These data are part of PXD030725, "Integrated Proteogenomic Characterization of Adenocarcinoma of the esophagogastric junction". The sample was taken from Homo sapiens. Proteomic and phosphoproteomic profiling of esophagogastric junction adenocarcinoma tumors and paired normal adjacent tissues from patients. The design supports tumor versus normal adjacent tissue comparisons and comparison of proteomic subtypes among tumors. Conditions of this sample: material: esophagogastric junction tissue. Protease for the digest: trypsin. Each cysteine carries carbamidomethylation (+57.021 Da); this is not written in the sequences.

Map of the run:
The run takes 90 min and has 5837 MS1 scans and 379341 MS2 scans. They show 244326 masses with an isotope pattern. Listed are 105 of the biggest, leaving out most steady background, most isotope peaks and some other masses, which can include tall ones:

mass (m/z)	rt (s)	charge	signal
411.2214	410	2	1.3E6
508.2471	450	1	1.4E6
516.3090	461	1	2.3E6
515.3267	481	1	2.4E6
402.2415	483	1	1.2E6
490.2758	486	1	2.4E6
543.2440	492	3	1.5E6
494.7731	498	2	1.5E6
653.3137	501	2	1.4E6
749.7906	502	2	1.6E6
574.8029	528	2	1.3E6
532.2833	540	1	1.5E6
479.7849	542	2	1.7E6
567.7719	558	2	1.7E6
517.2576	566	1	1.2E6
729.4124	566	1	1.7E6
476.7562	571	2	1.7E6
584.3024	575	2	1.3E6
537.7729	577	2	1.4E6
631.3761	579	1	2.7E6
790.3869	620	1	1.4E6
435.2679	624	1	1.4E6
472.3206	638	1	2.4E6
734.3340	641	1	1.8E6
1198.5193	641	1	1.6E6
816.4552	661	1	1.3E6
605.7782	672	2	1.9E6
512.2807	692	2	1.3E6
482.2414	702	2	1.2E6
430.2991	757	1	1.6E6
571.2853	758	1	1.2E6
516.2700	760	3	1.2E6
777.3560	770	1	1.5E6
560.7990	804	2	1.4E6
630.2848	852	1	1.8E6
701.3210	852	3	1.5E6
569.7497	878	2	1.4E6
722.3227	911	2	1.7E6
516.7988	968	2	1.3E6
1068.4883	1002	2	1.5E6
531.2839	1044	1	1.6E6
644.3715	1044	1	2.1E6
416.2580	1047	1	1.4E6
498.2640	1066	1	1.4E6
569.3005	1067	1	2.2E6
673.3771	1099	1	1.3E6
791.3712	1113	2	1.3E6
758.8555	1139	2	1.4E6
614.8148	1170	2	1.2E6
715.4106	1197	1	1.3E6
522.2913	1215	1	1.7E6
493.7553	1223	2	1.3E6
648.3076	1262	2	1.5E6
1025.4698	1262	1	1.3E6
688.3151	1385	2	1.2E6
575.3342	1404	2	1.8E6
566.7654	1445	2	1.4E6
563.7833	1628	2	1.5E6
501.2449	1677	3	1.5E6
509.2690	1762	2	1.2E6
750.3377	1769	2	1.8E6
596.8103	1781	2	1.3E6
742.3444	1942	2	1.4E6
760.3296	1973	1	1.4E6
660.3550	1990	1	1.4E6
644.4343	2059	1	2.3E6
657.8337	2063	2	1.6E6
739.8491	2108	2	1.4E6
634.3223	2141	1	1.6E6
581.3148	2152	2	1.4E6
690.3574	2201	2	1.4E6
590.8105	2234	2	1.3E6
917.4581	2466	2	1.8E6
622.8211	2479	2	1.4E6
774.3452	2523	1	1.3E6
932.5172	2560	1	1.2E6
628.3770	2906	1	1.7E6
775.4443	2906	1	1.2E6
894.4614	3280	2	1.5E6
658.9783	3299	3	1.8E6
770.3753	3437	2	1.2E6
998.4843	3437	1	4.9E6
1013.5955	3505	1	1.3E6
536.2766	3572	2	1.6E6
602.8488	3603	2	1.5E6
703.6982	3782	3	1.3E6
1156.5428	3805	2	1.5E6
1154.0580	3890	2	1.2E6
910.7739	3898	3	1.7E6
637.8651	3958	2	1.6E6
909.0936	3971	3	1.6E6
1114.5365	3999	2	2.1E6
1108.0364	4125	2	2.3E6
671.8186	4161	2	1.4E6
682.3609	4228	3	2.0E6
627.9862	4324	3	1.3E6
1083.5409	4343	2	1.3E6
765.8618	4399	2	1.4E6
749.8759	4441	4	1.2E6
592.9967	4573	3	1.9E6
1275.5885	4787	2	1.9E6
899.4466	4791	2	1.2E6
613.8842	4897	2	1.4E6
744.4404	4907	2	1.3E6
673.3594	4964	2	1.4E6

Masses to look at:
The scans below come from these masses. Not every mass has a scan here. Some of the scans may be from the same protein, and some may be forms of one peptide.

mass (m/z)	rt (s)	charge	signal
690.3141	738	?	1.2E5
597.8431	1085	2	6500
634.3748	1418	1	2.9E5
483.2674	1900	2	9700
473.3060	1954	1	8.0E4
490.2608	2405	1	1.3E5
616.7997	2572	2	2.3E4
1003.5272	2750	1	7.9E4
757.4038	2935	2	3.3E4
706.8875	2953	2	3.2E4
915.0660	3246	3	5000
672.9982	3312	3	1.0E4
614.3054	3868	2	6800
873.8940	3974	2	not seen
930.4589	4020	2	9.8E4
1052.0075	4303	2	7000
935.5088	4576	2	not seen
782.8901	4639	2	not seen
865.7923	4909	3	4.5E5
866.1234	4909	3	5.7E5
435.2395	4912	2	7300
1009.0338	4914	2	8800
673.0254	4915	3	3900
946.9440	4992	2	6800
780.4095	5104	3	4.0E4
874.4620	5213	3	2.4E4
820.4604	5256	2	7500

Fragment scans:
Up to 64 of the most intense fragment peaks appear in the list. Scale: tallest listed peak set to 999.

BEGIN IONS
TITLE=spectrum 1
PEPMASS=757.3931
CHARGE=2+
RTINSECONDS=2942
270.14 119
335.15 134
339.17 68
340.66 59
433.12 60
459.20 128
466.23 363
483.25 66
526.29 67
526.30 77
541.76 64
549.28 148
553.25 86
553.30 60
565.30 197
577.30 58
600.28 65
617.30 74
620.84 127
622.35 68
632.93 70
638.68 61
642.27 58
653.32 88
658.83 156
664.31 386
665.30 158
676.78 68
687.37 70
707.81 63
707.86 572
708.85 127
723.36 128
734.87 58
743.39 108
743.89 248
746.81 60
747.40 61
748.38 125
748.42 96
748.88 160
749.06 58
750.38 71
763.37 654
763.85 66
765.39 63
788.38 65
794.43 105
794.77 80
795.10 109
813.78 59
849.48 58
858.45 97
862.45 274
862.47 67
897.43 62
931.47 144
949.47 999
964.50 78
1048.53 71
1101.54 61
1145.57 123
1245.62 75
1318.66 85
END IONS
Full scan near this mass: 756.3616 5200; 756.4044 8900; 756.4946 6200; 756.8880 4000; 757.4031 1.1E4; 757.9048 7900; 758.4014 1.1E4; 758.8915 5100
What each peak is: y2 335.15, b5 466.23, y4 549.28, b6 565.30, y11-NH3++ 600.28, y5 664.31, y13++ 707.86, p-H2O++ 748.38, p-NH3++ 748.88, y6 763.37, y7 862.45, y8-H2O 931.47, y8 949.47, y9 1048.53, y10 1145.57
First choice: VPTAN[-17.0265]VSVVDLTCR [0.75]; alternatively something unlisted [0.25]

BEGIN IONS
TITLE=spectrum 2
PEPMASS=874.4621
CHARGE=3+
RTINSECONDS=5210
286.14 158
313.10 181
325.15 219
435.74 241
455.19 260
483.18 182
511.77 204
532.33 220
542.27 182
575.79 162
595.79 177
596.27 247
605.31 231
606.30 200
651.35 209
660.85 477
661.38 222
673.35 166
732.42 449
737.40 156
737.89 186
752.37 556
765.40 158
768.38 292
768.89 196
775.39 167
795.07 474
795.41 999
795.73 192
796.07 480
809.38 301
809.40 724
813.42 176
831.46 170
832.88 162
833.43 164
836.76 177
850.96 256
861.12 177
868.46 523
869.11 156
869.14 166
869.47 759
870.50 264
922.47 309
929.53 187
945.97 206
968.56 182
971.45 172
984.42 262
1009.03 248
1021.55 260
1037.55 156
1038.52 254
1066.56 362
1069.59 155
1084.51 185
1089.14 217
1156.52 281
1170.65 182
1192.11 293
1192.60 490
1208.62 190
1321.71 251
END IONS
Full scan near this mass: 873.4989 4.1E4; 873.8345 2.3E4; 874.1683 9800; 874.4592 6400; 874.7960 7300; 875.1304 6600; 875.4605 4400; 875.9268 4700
What each peak is: b10++ 575.79, b11-NH3++ 595.79, b5 605.31, y12++ 651.35, b12++ 660.85, y6 661.38, y7 732.42, b6 752.37, b14-NH3++ 768.38, y22+++ 795.07, y22+++ isotope 795.41, b7 809.40, p-H2O+++ 868.46, y8 869.47, b8 922.47, y9 968.56, y19++ 1009.03, b9 1021.55, b19++ 1037.55, y10 1069.59, y11 1170.65, y22++ 1192.11, y22++ isotope 1192.60
First choice: [+26.0157]-VIHDNFGIVEGLMTTVHAITATQK [0.70]; alternatively something unlisted [0.30]

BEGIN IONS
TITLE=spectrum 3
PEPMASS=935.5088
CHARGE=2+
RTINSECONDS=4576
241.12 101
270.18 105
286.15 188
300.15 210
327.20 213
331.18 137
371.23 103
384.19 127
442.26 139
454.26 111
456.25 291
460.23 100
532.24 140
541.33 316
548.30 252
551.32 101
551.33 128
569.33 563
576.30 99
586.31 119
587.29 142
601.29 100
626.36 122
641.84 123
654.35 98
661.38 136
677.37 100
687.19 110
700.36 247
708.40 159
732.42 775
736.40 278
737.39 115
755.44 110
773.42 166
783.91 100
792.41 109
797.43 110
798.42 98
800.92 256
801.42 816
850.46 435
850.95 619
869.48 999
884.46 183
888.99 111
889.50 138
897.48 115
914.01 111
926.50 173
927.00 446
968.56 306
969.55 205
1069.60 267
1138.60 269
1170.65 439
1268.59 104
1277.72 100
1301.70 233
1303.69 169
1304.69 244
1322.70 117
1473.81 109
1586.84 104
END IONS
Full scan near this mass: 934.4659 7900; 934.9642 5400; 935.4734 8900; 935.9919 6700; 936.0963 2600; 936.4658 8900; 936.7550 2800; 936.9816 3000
What each peak is: b3 270.18, internal EGL 300.15, b5 456.25, a6 541.33, y5 548.30, b6-H2O 551.32, b6 569.33, y6 661.38, b7 700.36, y7 732.42, y14++ 736.40, a8 773.42, y15-NH3++ 792.41, b16++ 798.42, y15++ 800.92, b8 801.42, y16++ 850.46, y8 869.48, b9-H2O 884.46, p-H2O++ 926.50, p-NH3++ 927.00, y9 968.56, y10 1069.60, b11 1138.60, y11 1170.65, y12 1301.70, b13-H2O 1304.69, b13 1322.70
First choice: GIVEGLMTTVHAITATQK [0.99]

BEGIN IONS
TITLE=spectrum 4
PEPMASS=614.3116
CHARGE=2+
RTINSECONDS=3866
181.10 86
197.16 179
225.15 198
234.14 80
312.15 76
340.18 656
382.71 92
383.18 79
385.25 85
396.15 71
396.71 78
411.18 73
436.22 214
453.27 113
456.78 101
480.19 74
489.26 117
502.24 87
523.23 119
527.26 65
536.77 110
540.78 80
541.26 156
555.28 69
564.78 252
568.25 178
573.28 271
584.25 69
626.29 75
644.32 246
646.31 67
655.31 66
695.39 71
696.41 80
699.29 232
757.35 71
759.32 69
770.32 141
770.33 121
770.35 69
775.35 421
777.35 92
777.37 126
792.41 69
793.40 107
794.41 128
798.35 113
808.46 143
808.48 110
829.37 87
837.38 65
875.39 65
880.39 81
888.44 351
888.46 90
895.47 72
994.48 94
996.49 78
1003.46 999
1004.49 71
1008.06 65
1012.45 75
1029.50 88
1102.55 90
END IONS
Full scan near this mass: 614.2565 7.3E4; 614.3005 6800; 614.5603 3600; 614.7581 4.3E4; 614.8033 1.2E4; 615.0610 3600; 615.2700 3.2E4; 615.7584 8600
What each peak is: a2 197.16, y2 234.14, b3 340.18, b7++ 396.71, internal AHMA 411.18, y4 436.22, b4 453.27, y9++ 502.24, b10++ 541.26, y5 573.28, y6 644.32, y7-H2O 757.35, y7 775.35, b7 792.41, y8 888.44, b9 994.48, y9 1003.46, y10 1102.55
First choice: [+26.0157]-VVDLMAHMASK [0.65]; alternatively something unlisted [0.35]

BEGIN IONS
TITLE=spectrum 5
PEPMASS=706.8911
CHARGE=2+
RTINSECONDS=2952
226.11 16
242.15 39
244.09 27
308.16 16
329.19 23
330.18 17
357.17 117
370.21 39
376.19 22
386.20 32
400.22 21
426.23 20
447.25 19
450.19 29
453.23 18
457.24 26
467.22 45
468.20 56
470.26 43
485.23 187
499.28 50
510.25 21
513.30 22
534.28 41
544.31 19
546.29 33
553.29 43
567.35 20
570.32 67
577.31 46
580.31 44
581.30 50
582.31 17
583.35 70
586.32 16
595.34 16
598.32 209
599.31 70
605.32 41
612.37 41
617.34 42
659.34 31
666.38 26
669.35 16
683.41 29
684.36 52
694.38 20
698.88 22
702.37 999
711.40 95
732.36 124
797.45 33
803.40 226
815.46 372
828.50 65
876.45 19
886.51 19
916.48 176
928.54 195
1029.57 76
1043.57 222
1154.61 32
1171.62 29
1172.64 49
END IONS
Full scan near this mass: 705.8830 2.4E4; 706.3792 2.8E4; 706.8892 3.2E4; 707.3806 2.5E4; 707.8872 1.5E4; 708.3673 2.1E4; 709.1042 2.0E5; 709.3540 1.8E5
What each peak is: b3 242.15, internal QN[+0.9840] 244.09, y4-NH3 329.19, internal LQN[+0.9840] 357.17, b4 370.21, y5 447.25, a5 457.24, b5-H2O 467.22, b5-NH3 468.20, internal LQN[+0.9840]I 470.26, b5 485.23, y6 534.28, a6 570.32, y12-H2O++ 577.31, b6-H2O 580.31, b6-NH3 581.30, y12++ 586.32, b6 598.32, y7 605.32, a7 683.41, y8-H2O 684.36, y8 702.37, b7 711.40, y9-H2O 797.45, y9 815.46, y10 928.54, y11 1043.57, y12-NH3 1154.61, y12 1171.62
First choice: GALQN[+0.9840]IIPASTGAAK [0.99]

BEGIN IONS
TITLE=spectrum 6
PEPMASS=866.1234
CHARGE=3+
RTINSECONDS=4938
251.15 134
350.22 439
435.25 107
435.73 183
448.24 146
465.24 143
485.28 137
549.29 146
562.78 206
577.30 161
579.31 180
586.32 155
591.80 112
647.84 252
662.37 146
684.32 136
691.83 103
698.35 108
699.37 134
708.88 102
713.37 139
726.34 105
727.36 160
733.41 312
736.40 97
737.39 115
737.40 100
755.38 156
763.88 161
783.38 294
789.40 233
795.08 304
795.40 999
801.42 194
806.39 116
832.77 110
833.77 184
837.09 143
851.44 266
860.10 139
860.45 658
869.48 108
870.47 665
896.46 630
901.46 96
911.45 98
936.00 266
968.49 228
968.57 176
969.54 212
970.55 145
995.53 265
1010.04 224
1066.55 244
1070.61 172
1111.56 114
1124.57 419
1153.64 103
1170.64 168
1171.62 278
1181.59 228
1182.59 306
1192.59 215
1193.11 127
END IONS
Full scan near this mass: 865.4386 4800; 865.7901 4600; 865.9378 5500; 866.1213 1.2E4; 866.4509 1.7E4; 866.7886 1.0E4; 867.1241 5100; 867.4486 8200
What each peak is: b3 350.22, y8++ 435.73, y4 448.24, b4 465.24, y9++ 485.28, y5 549.29, b10++ 562.78, y11-H2O++ 577.30, y11++ 586.32, b12++ 647.84, y6 662.37, y13-H2O++ 699.37, b13++ 713.37, b6 726.34, y7 733.41, b14-NH3++ 755.38, b14++ 763.88, b7 783.38, y22+++ 795.40, y15++ 801.42, p-H2O+++ 860.10, p-NH3+++ 860.45, y8 870.47, b8 896.46, y18++ 936.00, y9 969.54, b9 995.53, y20++ 1066.55, b10 1124.57, y11 1171.62, b11 1181.59, b11 isotope 1182.59, y22++ 1192.59
First choice: VIHDNFGIVEGLMTTVHAITATQ[+0.9840]K [0.95]

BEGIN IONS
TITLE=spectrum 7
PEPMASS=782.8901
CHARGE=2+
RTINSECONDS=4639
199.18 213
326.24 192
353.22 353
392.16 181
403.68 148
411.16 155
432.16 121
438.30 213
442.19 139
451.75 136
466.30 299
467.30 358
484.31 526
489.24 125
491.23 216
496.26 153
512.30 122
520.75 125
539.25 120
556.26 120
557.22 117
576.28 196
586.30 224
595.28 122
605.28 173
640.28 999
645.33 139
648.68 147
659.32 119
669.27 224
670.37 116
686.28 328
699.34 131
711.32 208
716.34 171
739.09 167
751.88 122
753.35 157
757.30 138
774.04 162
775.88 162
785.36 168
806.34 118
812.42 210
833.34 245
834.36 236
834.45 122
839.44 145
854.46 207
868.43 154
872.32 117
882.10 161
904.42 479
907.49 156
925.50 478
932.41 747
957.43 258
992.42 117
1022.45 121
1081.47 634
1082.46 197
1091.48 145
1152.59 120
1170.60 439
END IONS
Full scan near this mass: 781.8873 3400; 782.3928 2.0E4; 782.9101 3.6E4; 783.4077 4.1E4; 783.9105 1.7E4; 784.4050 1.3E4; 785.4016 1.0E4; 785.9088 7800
What each peak is: b3 326.24, internal PSADA 442.19, b5-H2O 466.30, b5 484.31, internal PM[+15.9949]FV 491.23, y5-CH4SO 576.28, y5 640.28, y6 711.32, b9 854.46, b10-H2O 907.49, b10 925.50, y10 1081.47
First choice: VIISAPSADAPM[+15.9949]FVM [0.65]; alternatively something unlisted [0.35]

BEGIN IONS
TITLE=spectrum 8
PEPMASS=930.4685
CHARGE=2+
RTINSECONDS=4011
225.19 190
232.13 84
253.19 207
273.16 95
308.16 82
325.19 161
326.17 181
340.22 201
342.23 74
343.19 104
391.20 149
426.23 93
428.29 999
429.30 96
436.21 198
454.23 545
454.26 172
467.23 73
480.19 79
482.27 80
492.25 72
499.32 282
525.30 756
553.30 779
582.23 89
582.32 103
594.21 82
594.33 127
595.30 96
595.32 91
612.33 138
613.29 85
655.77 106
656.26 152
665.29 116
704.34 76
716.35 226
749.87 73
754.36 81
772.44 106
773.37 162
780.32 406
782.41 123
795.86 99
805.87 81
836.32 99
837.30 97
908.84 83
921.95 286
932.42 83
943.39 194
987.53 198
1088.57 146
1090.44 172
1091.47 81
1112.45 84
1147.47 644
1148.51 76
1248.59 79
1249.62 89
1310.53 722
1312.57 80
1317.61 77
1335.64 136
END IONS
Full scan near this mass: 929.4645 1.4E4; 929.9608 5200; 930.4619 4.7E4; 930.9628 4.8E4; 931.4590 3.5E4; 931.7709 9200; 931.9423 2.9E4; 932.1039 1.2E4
What each peak is: a2 225.19, b2 253.19, b3 340.22, y4 428.29, b4 454.26, y5 499.32, b5 525.30, b6-H2O 594.33, b6-NH3 595.30, b6 612.33, b7-H2O 754.36, y7 772.44, y15-NH3++ 795.86, p-NH3++ 921.95, y9 987.53, y10 1088.57, y11 1248.59, y12-H2O 1317.61, y12 1335.64
First choice: [+26.0157]-IISNASCTTNCLAPLAK [0.90]

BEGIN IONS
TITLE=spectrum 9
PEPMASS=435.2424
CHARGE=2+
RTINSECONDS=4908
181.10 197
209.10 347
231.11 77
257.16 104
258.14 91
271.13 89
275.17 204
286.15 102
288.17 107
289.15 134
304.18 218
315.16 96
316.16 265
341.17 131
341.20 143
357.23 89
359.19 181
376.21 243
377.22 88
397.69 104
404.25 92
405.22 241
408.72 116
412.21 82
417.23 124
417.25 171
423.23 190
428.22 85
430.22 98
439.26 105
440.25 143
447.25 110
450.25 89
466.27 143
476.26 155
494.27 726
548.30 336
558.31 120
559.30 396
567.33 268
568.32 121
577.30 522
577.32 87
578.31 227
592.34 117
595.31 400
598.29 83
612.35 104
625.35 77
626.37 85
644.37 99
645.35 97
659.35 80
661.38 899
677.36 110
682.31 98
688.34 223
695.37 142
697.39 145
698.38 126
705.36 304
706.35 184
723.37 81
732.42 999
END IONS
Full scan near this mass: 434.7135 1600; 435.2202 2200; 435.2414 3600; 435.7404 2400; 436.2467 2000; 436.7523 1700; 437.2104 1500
Against scan 3, the neutral mass is about 1000.53 Da lighter. The peaks in common include that scan's y5, y6 and y7.
What each peak is: b2 209.10, y2-H2O 257.16, y2-NH3 258.14, y2 275.17, b3-H2O 304.18, y3-NH3 359.19, y3 376.21, b4-H2O 405.22, b4 423.23, y4-NH3 430.22, y4 447.25, b5-H2O 476.26, b5 494.27, y5 548.30, b6-H2O 577.30, b6 595.31, y6 661.38, a7 695.37, b7-H2O 705.36, b7-NH3 706.35, b7 723.37, y7 732.42
First choice: HAITATQK [0.99]

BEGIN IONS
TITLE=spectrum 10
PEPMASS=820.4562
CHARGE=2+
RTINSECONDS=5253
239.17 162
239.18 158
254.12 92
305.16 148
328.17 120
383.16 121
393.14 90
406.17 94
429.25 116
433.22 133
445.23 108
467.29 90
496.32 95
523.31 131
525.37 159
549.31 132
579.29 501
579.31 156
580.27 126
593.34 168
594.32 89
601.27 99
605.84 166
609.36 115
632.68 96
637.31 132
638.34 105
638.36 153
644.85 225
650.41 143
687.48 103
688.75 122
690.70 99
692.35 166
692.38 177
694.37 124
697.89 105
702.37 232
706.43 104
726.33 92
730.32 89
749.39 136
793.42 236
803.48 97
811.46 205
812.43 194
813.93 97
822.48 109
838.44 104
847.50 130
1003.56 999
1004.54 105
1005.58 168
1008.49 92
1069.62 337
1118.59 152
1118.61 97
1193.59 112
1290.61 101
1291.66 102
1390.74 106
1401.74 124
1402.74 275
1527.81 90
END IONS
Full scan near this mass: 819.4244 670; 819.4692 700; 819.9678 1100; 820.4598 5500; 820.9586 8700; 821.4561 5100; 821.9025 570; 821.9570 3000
What each peak is: b2 239.18, y4 579.29, y10-NH3++ 579.31, y11++ 644.85, y5 692.38, y6 793.42, p-H2O++ 811.46, b8 847.50, y8 1003.56, y12 1401.74
First choice: [+26.0157]-LVINGNPITIFQER [0.35]; alternatively something unlisted [0.65]

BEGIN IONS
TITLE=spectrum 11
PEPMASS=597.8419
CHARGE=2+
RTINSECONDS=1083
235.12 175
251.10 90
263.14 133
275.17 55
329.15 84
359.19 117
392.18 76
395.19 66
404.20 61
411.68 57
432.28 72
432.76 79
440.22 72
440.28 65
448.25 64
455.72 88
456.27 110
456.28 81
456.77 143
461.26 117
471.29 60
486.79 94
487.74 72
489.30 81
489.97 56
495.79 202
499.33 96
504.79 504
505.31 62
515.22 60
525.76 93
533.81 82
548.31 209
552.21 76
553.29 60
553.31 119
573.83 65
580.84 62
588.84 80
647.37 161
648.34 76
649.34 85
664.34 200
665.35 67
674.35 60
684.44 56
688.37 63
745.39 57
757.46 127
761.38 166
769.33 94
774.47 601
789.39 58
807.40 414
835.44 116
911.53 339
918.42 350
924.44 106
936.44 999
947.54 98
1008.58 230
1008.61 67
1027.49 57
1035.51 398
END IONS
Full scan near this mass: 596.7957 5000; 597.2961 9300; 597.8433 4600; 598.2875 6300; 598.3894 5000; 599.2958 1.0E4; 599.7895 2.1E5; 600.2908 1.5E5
What each peak is: y4 432.28, y9++ 456.27, y10-H2O++ 495.79, y10++ 504.79, y11++ 548.31, p-H2O++ 588.84, b7 664.34, b8-H2O 745.39, y8-NH3 757.46, y8 774.47, y9 911.53, b10 947.54, y10 1008.58
First choice: VSPHSGVVALTK [0.99]

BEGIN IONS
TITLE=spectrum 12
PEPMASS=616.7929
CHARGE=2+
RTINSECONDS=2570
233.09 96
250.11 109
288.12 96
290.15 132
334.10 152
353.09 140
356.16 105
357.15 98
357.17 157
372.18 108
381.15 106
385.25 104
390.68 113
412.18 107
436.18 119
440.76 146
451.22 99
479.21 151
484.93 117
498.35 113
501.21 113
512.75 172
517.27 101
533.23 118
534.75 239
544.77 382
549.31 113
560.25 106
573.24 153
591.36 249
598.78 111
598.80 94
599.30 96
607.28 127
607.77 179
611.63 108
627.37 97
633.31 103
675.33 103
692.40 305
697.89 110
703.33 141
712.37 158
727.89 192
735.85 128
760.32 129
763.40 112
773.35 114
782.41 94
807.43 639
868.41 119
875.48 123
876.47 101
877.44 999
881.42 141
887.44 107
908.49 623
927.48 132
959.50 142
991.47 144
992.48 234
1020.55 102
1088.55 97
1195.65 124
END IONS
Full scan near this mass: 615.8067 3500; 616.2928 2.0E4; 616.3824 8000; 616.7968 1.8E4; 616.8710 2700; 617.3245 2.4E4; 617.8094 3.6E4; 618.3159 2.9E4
What each peak is: y2 290.15, b4 356.16, b5-NH3 436.18, y9++ 544.77, y5 633.31, y7 877.44, y8 991.47, y9 1088.55
First choice: GSPNPFEITDR [0.99]
Likely also present: YCTDTGVLFR/2 at m/z 616.29, with y5 591.36, y6 692.40, y7 807.43, y8 908.49

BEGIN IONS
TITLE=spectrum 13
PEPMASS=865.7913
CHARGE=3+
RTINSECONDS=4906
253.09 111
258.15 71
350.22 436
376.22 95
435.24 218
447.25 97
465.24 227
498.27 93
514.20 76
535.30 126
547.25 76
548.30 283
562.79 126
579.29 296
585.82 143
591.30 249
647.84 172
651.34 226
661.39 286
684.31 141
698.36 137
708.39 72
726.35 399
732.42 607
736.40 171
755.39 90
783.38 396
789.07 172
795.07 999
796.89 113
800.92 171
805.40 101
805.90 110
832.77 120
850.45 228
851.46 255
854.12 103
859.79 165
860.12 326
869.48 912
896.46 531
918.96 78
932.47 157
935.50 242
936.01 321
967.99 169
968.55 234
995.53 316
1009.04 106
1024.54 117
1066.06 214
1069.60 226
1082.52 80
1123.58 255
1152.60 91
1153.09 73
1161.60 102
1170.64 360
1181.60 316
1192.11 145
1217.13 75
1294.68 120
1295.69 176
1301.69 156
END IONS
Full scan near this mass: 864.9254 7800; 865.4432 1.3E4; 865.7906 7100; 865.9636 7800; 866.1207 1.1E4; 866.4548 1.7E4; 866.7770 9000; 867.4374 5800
Compared with scan 6, this peptide measures about 1.00 Da lighter. Recurring here: that scan's b4, b6, b7, b8, b9, b10++, b11 and b12++. Moved by the same mass: that scan's y5 to 548.30, y6 to 661.39, y7 to 732.42, y8 to 869.48, y9 to 968.55.
What each peak is: internal HD 253.09, y2-NH3 258.15, b3 350.22, y3 376.22, y8++ 435.24, y4 447.25, b4 465.24, b9++ 498.27, internal HDNF 514.20, y10++ 535.30, y5 548.30, b10++ 562.79, b5 579.29, y11++ 585.82, b11++ 591.30, b12++ 647.84, y12++ 651.34, y6 661.39, a6 698.36, b6 726.35, y7 732.42, y14++ 736.40, a7 755.39, b7 783.38, y22+++ 795.07, y15++ 800.92, b15-H2O++ 805.40, b15-NH3++ 805.90, y23+++ 832.77, y16++ 850.45, p-H2O+++ 859.79, p-NH3+++ 860.12, y8 869.48, b8 896.46, b17++ 932.47, y18++ 935.50, y18++ isotope 936.01, b18++ 967.99, y9 968.55, b9 995.53, y19++ 1009.04, b19++ 1024.54, y20++ 1066.06, y10 1069.60, y21++ 1123.58, y11 1170.64, b11 1181.60, y22++ 1192.11, b12 1294.68, b12 isotope 1295.69, y12 1301.69
First choice: VIHDNFGIVEGLMTTVHAITATQK [0.99]

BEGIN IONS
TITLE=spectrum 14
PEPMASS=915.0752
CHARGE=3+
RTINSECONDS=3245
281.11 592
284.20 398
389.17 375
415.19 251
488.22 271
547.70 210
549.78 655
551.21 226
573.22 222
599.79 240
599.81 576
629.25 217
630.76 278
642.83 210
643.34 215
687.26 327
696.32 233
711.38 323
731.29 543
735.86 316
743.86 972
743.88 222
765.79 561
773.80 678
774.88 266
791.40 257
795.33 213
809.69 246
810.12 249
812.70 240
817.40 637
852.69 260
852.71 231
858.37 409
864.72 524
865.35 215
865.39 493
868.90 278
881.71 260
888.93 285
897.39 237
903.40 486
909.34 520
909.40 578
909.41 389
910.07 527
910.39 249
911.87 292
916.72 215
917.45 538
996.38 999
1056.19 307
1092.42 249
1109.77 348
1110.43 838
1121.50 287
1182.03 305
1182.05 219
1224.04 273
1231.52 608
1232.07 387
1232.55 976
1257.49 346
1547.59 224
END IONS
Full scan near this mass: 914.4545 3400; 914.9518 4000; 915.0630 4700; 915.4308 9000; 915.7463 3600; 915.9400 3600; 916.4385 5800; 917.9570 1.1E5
What each peak is: y2 281.11, b3 284.20, b10++ 549.78, y11++ 629.25, b12++ 642.83, b12++ isotope 643.34, b14++ 743.86, y14++ 773.80, b15++ 817.40, y23+++ 858.37, y8 909.34, p-NH3+++ 909.40, b17-NH3++ 909.41, y9 996.38, y10-H2O 1092.42, y10 1110.43, b23++ 1232.07, y11 1257.49
First choice: GILGYTEHQVVSSDFNSDTHSSTFD [0.90]

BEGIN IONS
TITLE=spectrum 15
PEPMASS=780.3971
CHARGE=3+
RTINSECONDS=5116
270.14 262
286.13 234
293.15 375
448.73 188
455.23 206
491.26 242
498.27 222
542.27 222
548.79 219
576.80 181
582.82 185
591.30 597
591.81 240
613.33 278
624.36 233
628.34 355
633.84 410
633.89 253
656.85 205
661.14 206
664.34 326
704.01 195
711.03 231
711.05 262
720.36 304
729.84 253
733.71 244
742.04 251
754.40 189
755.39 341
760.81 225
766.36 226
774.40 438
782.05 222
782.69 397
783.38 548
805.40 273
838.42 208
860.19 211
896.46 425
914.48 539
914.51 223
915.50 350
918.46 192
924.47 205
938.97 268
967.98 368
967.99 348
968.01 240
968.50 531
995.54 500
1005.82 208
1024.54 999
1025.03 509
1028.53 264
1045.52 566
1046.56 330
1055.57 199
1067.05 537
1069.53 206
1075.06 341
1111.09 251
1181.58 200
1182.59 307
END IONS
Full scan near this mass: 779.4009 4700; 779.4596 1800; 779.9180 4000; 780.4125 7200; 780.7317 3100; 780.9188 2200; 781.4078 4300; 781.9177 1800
Compared with scan 13, this peptide measures about 256.18 Da lighter. Shared peaks include scan 13's b7, b8, b9, b9++, b11, b11++, b18++ and b19++. Moved by the same mass: that scan's y12 to 1045.52 (y10 here).
What each peak is: b8++ 448.73, b9++ 498.27, b11++ 591.30, y6 613.33, b7-NH3 766.36, p-H2O+++ 774.40, b7 783.38, b15-H2O++ 805.40, b8 896.46, y9 914.48, b18++ 967.99, b18++ isotope 968.50, b9 995.54, b19++ 1024.54, y10 1045.52, b20++ 1075.06, b11 1181.58
First choice: VIHDNFGIVEGLMTTVHAITAT [0.90]

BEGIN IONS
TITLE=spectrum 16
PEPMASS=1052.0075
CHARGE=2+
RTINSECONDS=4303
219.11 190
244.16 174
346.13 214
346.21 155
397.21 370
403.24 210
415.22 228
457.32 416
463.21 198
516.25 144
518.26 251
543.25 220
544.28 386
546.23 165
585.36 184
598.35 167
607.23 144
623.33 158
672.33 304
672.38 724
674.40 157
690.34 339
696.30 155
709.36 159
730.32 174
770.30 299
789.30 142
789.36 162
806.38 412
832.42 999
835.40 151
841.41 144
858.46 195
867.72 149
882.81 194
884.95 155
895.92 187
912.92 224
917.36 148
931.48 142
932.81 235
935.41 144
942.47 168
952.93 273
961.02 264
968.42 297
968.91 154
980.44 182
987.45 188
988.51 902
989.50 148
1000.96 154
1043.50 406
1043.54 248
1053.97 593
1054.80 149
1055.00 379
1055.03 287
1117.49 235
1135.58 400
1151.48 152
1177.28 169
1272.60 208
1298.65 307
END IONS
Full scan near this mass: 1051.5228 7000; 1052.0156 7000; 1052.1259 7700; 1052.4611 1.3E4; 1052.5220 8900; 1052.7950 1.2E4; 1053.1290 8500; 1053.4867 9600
What each peak is: b4-H2O 397.21, b4 415.22, internal VDTF 463.21, b5-H2O 544.28, y5 585.36, b6-H2O 672.33, y6 672.38, b6 690.34, y7 832.42, y8 931.48, y16++ 952.93, b8 968.42, y9 988.51, p-NH3++ 1043.50, y10 1135.58, y11 1298.65
First choice: VVDTFQDYFGVCSEPVIK [0.99]

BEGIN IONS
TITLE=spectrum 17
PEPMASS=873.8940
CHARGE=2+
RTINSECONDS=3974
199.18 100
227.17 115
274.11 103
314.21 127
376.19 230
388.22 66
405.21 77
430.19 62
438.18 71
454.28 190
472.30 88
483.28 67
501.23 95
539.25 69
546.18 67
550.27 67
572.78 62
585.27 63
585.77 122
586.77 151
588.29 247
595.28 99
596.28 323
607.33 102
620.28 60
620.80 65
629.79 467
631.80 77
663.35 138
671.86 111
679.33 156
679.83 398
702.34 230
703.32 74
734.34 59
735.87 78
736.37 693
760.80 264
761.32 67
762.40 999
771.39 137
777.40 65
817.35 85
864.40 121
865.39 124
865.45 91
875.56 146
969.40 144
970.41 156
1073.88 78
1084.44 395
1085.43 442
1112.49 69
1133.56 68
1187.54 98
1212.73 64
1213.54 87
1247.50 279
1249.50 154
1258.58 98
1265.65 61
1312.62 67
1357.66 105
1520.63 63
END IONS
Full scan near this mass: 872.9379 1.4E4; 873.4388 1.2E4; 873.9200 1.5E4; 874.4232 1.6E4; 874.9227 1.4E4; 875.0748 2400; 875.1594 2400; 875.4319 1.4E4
What each peak is: a2 199.18, b2 227.17, b3 314.21, y3 376.19, y4 539.25, y5 596.28, b5 663.35, y12++ 760.80, y13++ 817.35, p-NH3++ 865.39, y8 969.40, y8 isotope 970.41, y9 1084.44, y10 1247.50, y12 1520.63
First choice: LISWYDN[-17.0265]EFGYSNR [0.70]; alternatively something unlisted [0.30]

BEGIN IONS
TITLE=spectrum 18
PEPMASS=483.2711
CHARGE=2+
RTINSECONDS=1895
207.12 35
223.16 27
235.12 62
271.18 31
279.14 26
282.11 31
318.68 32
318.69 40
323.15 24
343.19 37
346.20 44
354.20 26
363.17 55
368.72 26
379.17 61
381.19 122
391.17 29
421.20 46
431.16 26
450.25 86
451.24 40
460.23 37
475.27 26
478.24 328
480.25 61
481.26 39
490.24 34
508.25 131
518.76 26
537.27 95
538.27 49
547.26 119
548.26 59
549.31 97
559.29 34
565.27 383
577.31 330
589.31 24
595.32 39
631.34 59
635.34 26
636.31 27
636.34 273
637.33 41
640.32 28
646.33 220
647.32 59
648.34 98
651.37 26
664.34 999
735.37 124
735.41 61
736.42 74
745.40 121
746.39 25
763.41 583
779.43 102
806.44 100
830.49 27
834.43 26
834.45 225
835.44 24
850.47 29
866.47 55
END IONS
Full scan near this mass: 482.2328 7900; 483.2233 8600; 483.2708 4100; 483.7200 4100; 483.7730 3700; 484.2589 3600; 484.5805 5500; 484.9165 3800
What each peak is: internal PH-CO 207.12, internal PH 235.12, internal HSGV 381.19, internal PHSGV 478.24, b5-H2O 490.24, b5 508.25, a6 537.27, b6-H2O 547.26, b6 565.27, internal PHSGVV 577.31, a7 636.34, b7-H2O 646.33, b7 664.34, a8 735.41, b8-H2O 745.40, b8 763.41, y8 779.43, b9 834.45, y9 866.47
First choice: VSPHSGVVAL [0.99]

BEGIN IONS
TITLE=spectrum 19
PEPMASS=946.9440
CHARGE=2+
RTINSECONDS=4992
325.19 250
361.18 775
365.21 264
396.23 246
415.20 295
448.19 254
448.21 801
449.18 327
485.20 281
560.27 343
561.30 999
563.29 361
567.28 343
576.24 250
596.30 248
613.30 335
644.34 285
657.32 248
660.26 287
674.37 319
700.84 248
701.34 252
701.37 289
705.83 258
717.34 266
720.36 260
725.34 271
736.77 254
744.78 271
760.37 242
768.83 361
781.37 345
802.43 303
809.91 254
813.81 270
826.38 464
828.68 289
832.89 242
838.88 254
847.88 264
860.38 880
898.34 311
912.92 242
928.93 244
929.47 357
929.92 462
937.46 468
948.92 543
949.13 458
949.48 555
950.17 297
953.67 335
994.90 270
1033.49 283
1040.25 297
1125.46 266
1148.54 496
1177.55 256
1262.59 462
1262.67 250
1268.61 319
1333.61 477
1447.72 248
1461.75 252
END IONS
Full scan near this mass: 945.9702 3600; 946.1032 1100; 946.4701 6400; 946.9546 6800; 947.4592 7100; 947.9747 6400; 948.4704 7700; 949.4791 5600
What each peak is: y3 361.18, y4 448.21, b5 560.27, y5 561.30, b6-H2O 613.30, y14++ 781.37, y7 802.43, b8 860.38, y9 1033.49, y10 1148.54, y11 1262.59, y12 1333.61
First choice: SLMDLANDACQLLSGER [0.99]

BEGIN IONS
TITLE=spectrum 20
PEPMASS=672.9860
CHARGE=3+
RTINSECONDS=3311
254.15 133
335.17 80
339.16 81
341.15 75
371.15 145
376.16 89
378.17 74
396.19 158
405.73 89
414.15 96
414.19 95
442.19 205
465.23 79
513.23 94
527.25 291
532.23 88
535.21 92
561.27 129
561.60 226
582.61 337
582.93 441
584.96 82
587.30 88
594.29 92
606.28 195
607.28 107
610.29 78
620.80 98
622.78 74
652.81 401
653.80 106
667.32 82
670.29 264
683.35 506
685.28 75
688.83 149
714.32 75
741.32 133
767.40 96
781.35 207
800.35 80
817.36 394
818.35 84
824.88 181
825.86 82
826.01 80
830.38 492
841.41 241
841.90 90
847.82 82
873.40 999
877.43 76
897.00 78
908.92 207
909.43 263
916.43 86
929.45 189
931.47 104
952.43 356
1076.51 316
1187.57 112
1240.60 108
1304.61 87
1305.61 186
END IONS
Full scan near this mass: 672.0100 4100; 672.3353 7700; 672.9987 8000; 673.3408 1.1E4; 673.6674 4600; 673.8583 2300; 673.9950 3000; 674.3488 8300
What each peak is: b3-H2O 254.15, internal PSAD 371.15, y3-NH3 396.19, internal PSADA 442.19, y8++ 465.23, y4 527.25, y17+++ 606.28, y11++ 652.81, y6 683.35, y14++ 781.35, y15++ 824.88, y7 830.38, y16-CH4SO++ 841.41, y16++ 873.40, y17++ 908.92, y17++ isotope 909.43, y8 929.45, y18++ 952.43, y9 1076.51, b12 1187.57, y11 1304.61
First choice: ISAPSADAPMFVM[+15.9949]GVNHEK [0.99]

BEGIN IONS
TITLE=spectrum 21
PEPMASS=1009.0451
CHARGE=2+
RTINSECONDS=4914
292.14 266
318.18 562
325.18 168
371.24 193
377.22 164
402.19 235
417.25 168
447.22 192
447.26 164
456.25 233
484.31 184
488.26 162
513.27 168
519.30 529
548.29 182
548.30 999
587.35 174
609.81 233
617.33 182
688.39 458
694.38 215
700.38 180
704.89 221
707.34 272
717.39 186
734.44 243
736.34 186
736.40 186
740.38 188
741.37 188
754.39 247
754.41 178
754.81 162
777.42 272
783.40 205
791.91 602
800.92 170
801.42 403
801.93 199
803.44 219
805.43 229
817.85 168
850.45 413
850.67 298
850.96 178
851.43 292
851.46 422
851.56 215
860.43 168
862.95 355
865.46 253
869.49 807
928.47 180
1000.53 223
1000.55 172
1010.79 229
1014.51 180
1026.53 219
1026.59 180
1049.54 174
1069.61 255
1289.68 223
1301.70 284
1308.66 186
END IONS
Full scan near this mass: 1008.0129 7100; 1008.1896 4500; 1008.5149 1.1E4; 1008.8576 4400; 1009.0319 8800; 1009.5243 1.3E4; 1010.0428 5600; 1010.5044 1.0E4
Compared with scan 3, this peptide measures about 147.07 Da heavier. The peaks in common include that scan's y5, y8, y10, y12, y14++, y15++ and y16++. Moved by the same mass: that scan's b3 to 417.25 (b4 here).
What each peak is: b3 318.18, b4 417.25, y4 447.26, y5 548.30, y14++ 736.40, y15-H2O++ 791.91, y15++ 800.92, y16++ 850.45, b17-H2O++ 862.95, y8 869.49, p-NH3++ 1000.53, b10 1049.54, y10 1069.61, y12 1301.70
First choice: FGIVEGLMTTVHAITATQK [0.99]

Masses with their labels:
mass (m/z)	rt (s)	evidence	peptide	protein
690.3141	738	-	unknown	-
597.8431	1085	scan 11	VSPHSGVVALTK	FBLN1
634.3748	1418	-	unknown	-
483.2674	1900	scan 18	VSPHSGVVAL	FBLN1
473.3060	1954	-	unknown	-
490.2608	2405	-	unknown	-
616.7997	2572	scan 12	GSPNPFEITDR	TMEM104
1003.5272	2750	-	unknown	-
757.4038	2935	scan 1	VPTAN[-17.0265]VSVVDLTCR (uncertain)	GAPDH, if the peptide is right
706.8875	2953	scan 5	GALQN[+0.9840]IIPASTGAAK	GAPDH
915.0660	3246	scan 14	GILGYTEHQVVSSDFNSDTHSSTFD	GAPDH
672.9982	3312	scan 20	ISAPSADAPMFVM[+15.9949]GVNHEK	GAPDH
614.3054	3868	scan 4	[+26.0157]-VVDLMAHMASK (uncertain)	GAPDH, if the peptide is right
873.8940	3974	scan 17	LISWYDN[-17.0265]EFGYSNR (uncertain)	GAPDH, if the peptide is right
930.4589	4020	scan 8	[+26.0157]-IISNASCTTNCLAPLAK	GAPDH
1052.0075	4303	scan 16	VVDTFQDYFGVCSEPVIK	AP3M2
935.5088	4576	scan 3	GIVEGLMTTVHAITATQK	GAPDH
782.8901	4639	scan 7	VIISAPSADAPM[+15.9949]FVM (uncertain)	GAPDH, if the peptide is right
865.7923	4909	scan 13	VIHDNFGIVEGLMTTVHAITATQK	GAPDH
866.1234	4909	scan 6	VIHDNFGIVEGLMTTVHAITATQ[+0.9840]K	GAPDH
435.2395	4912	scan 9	HAITATQK	GAPDH
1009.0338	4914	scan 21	FGIVEGLMTTVHAITATQK	GAPDH
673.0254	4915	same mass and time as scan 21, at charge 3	FGIVEGLMTTVHAITATQK	GAPDH
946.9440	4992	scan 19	SLMDLANDACQLLSGER	POLG
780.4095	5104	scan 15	VIHDNFGIVEGLMTTVHAITAT	GAPDH
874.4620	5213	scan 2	[+26.0157]-VIHDNFGIVEGLMTTVHAITATQK (uncertain)	GAPDH, if the peptide is right
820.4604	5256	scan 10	[+26.0157]-LVINGNPITIFQER (only a guess)	GAPDH, if the peptide is right

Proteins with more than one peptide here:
- Scans 3, 5, 6, 8, 9, 13, 14, 15, 20 and 21: 9 peptides of Glyceraldehyde-3-phosphate dehydrogenase (GAPDH, P04406). These scans cover residues 121-139, 146-186, 201-215 and 272-296 of its 335 residues. Scans 1, 2, 4, 7, 10 and 17 may belong here too.
- Scans 11 and 18: 2 peptides of Isoform C of Fibulin-1 (FBLN1, P23142-4). These scans cover residues 635-646 of its 683 residues.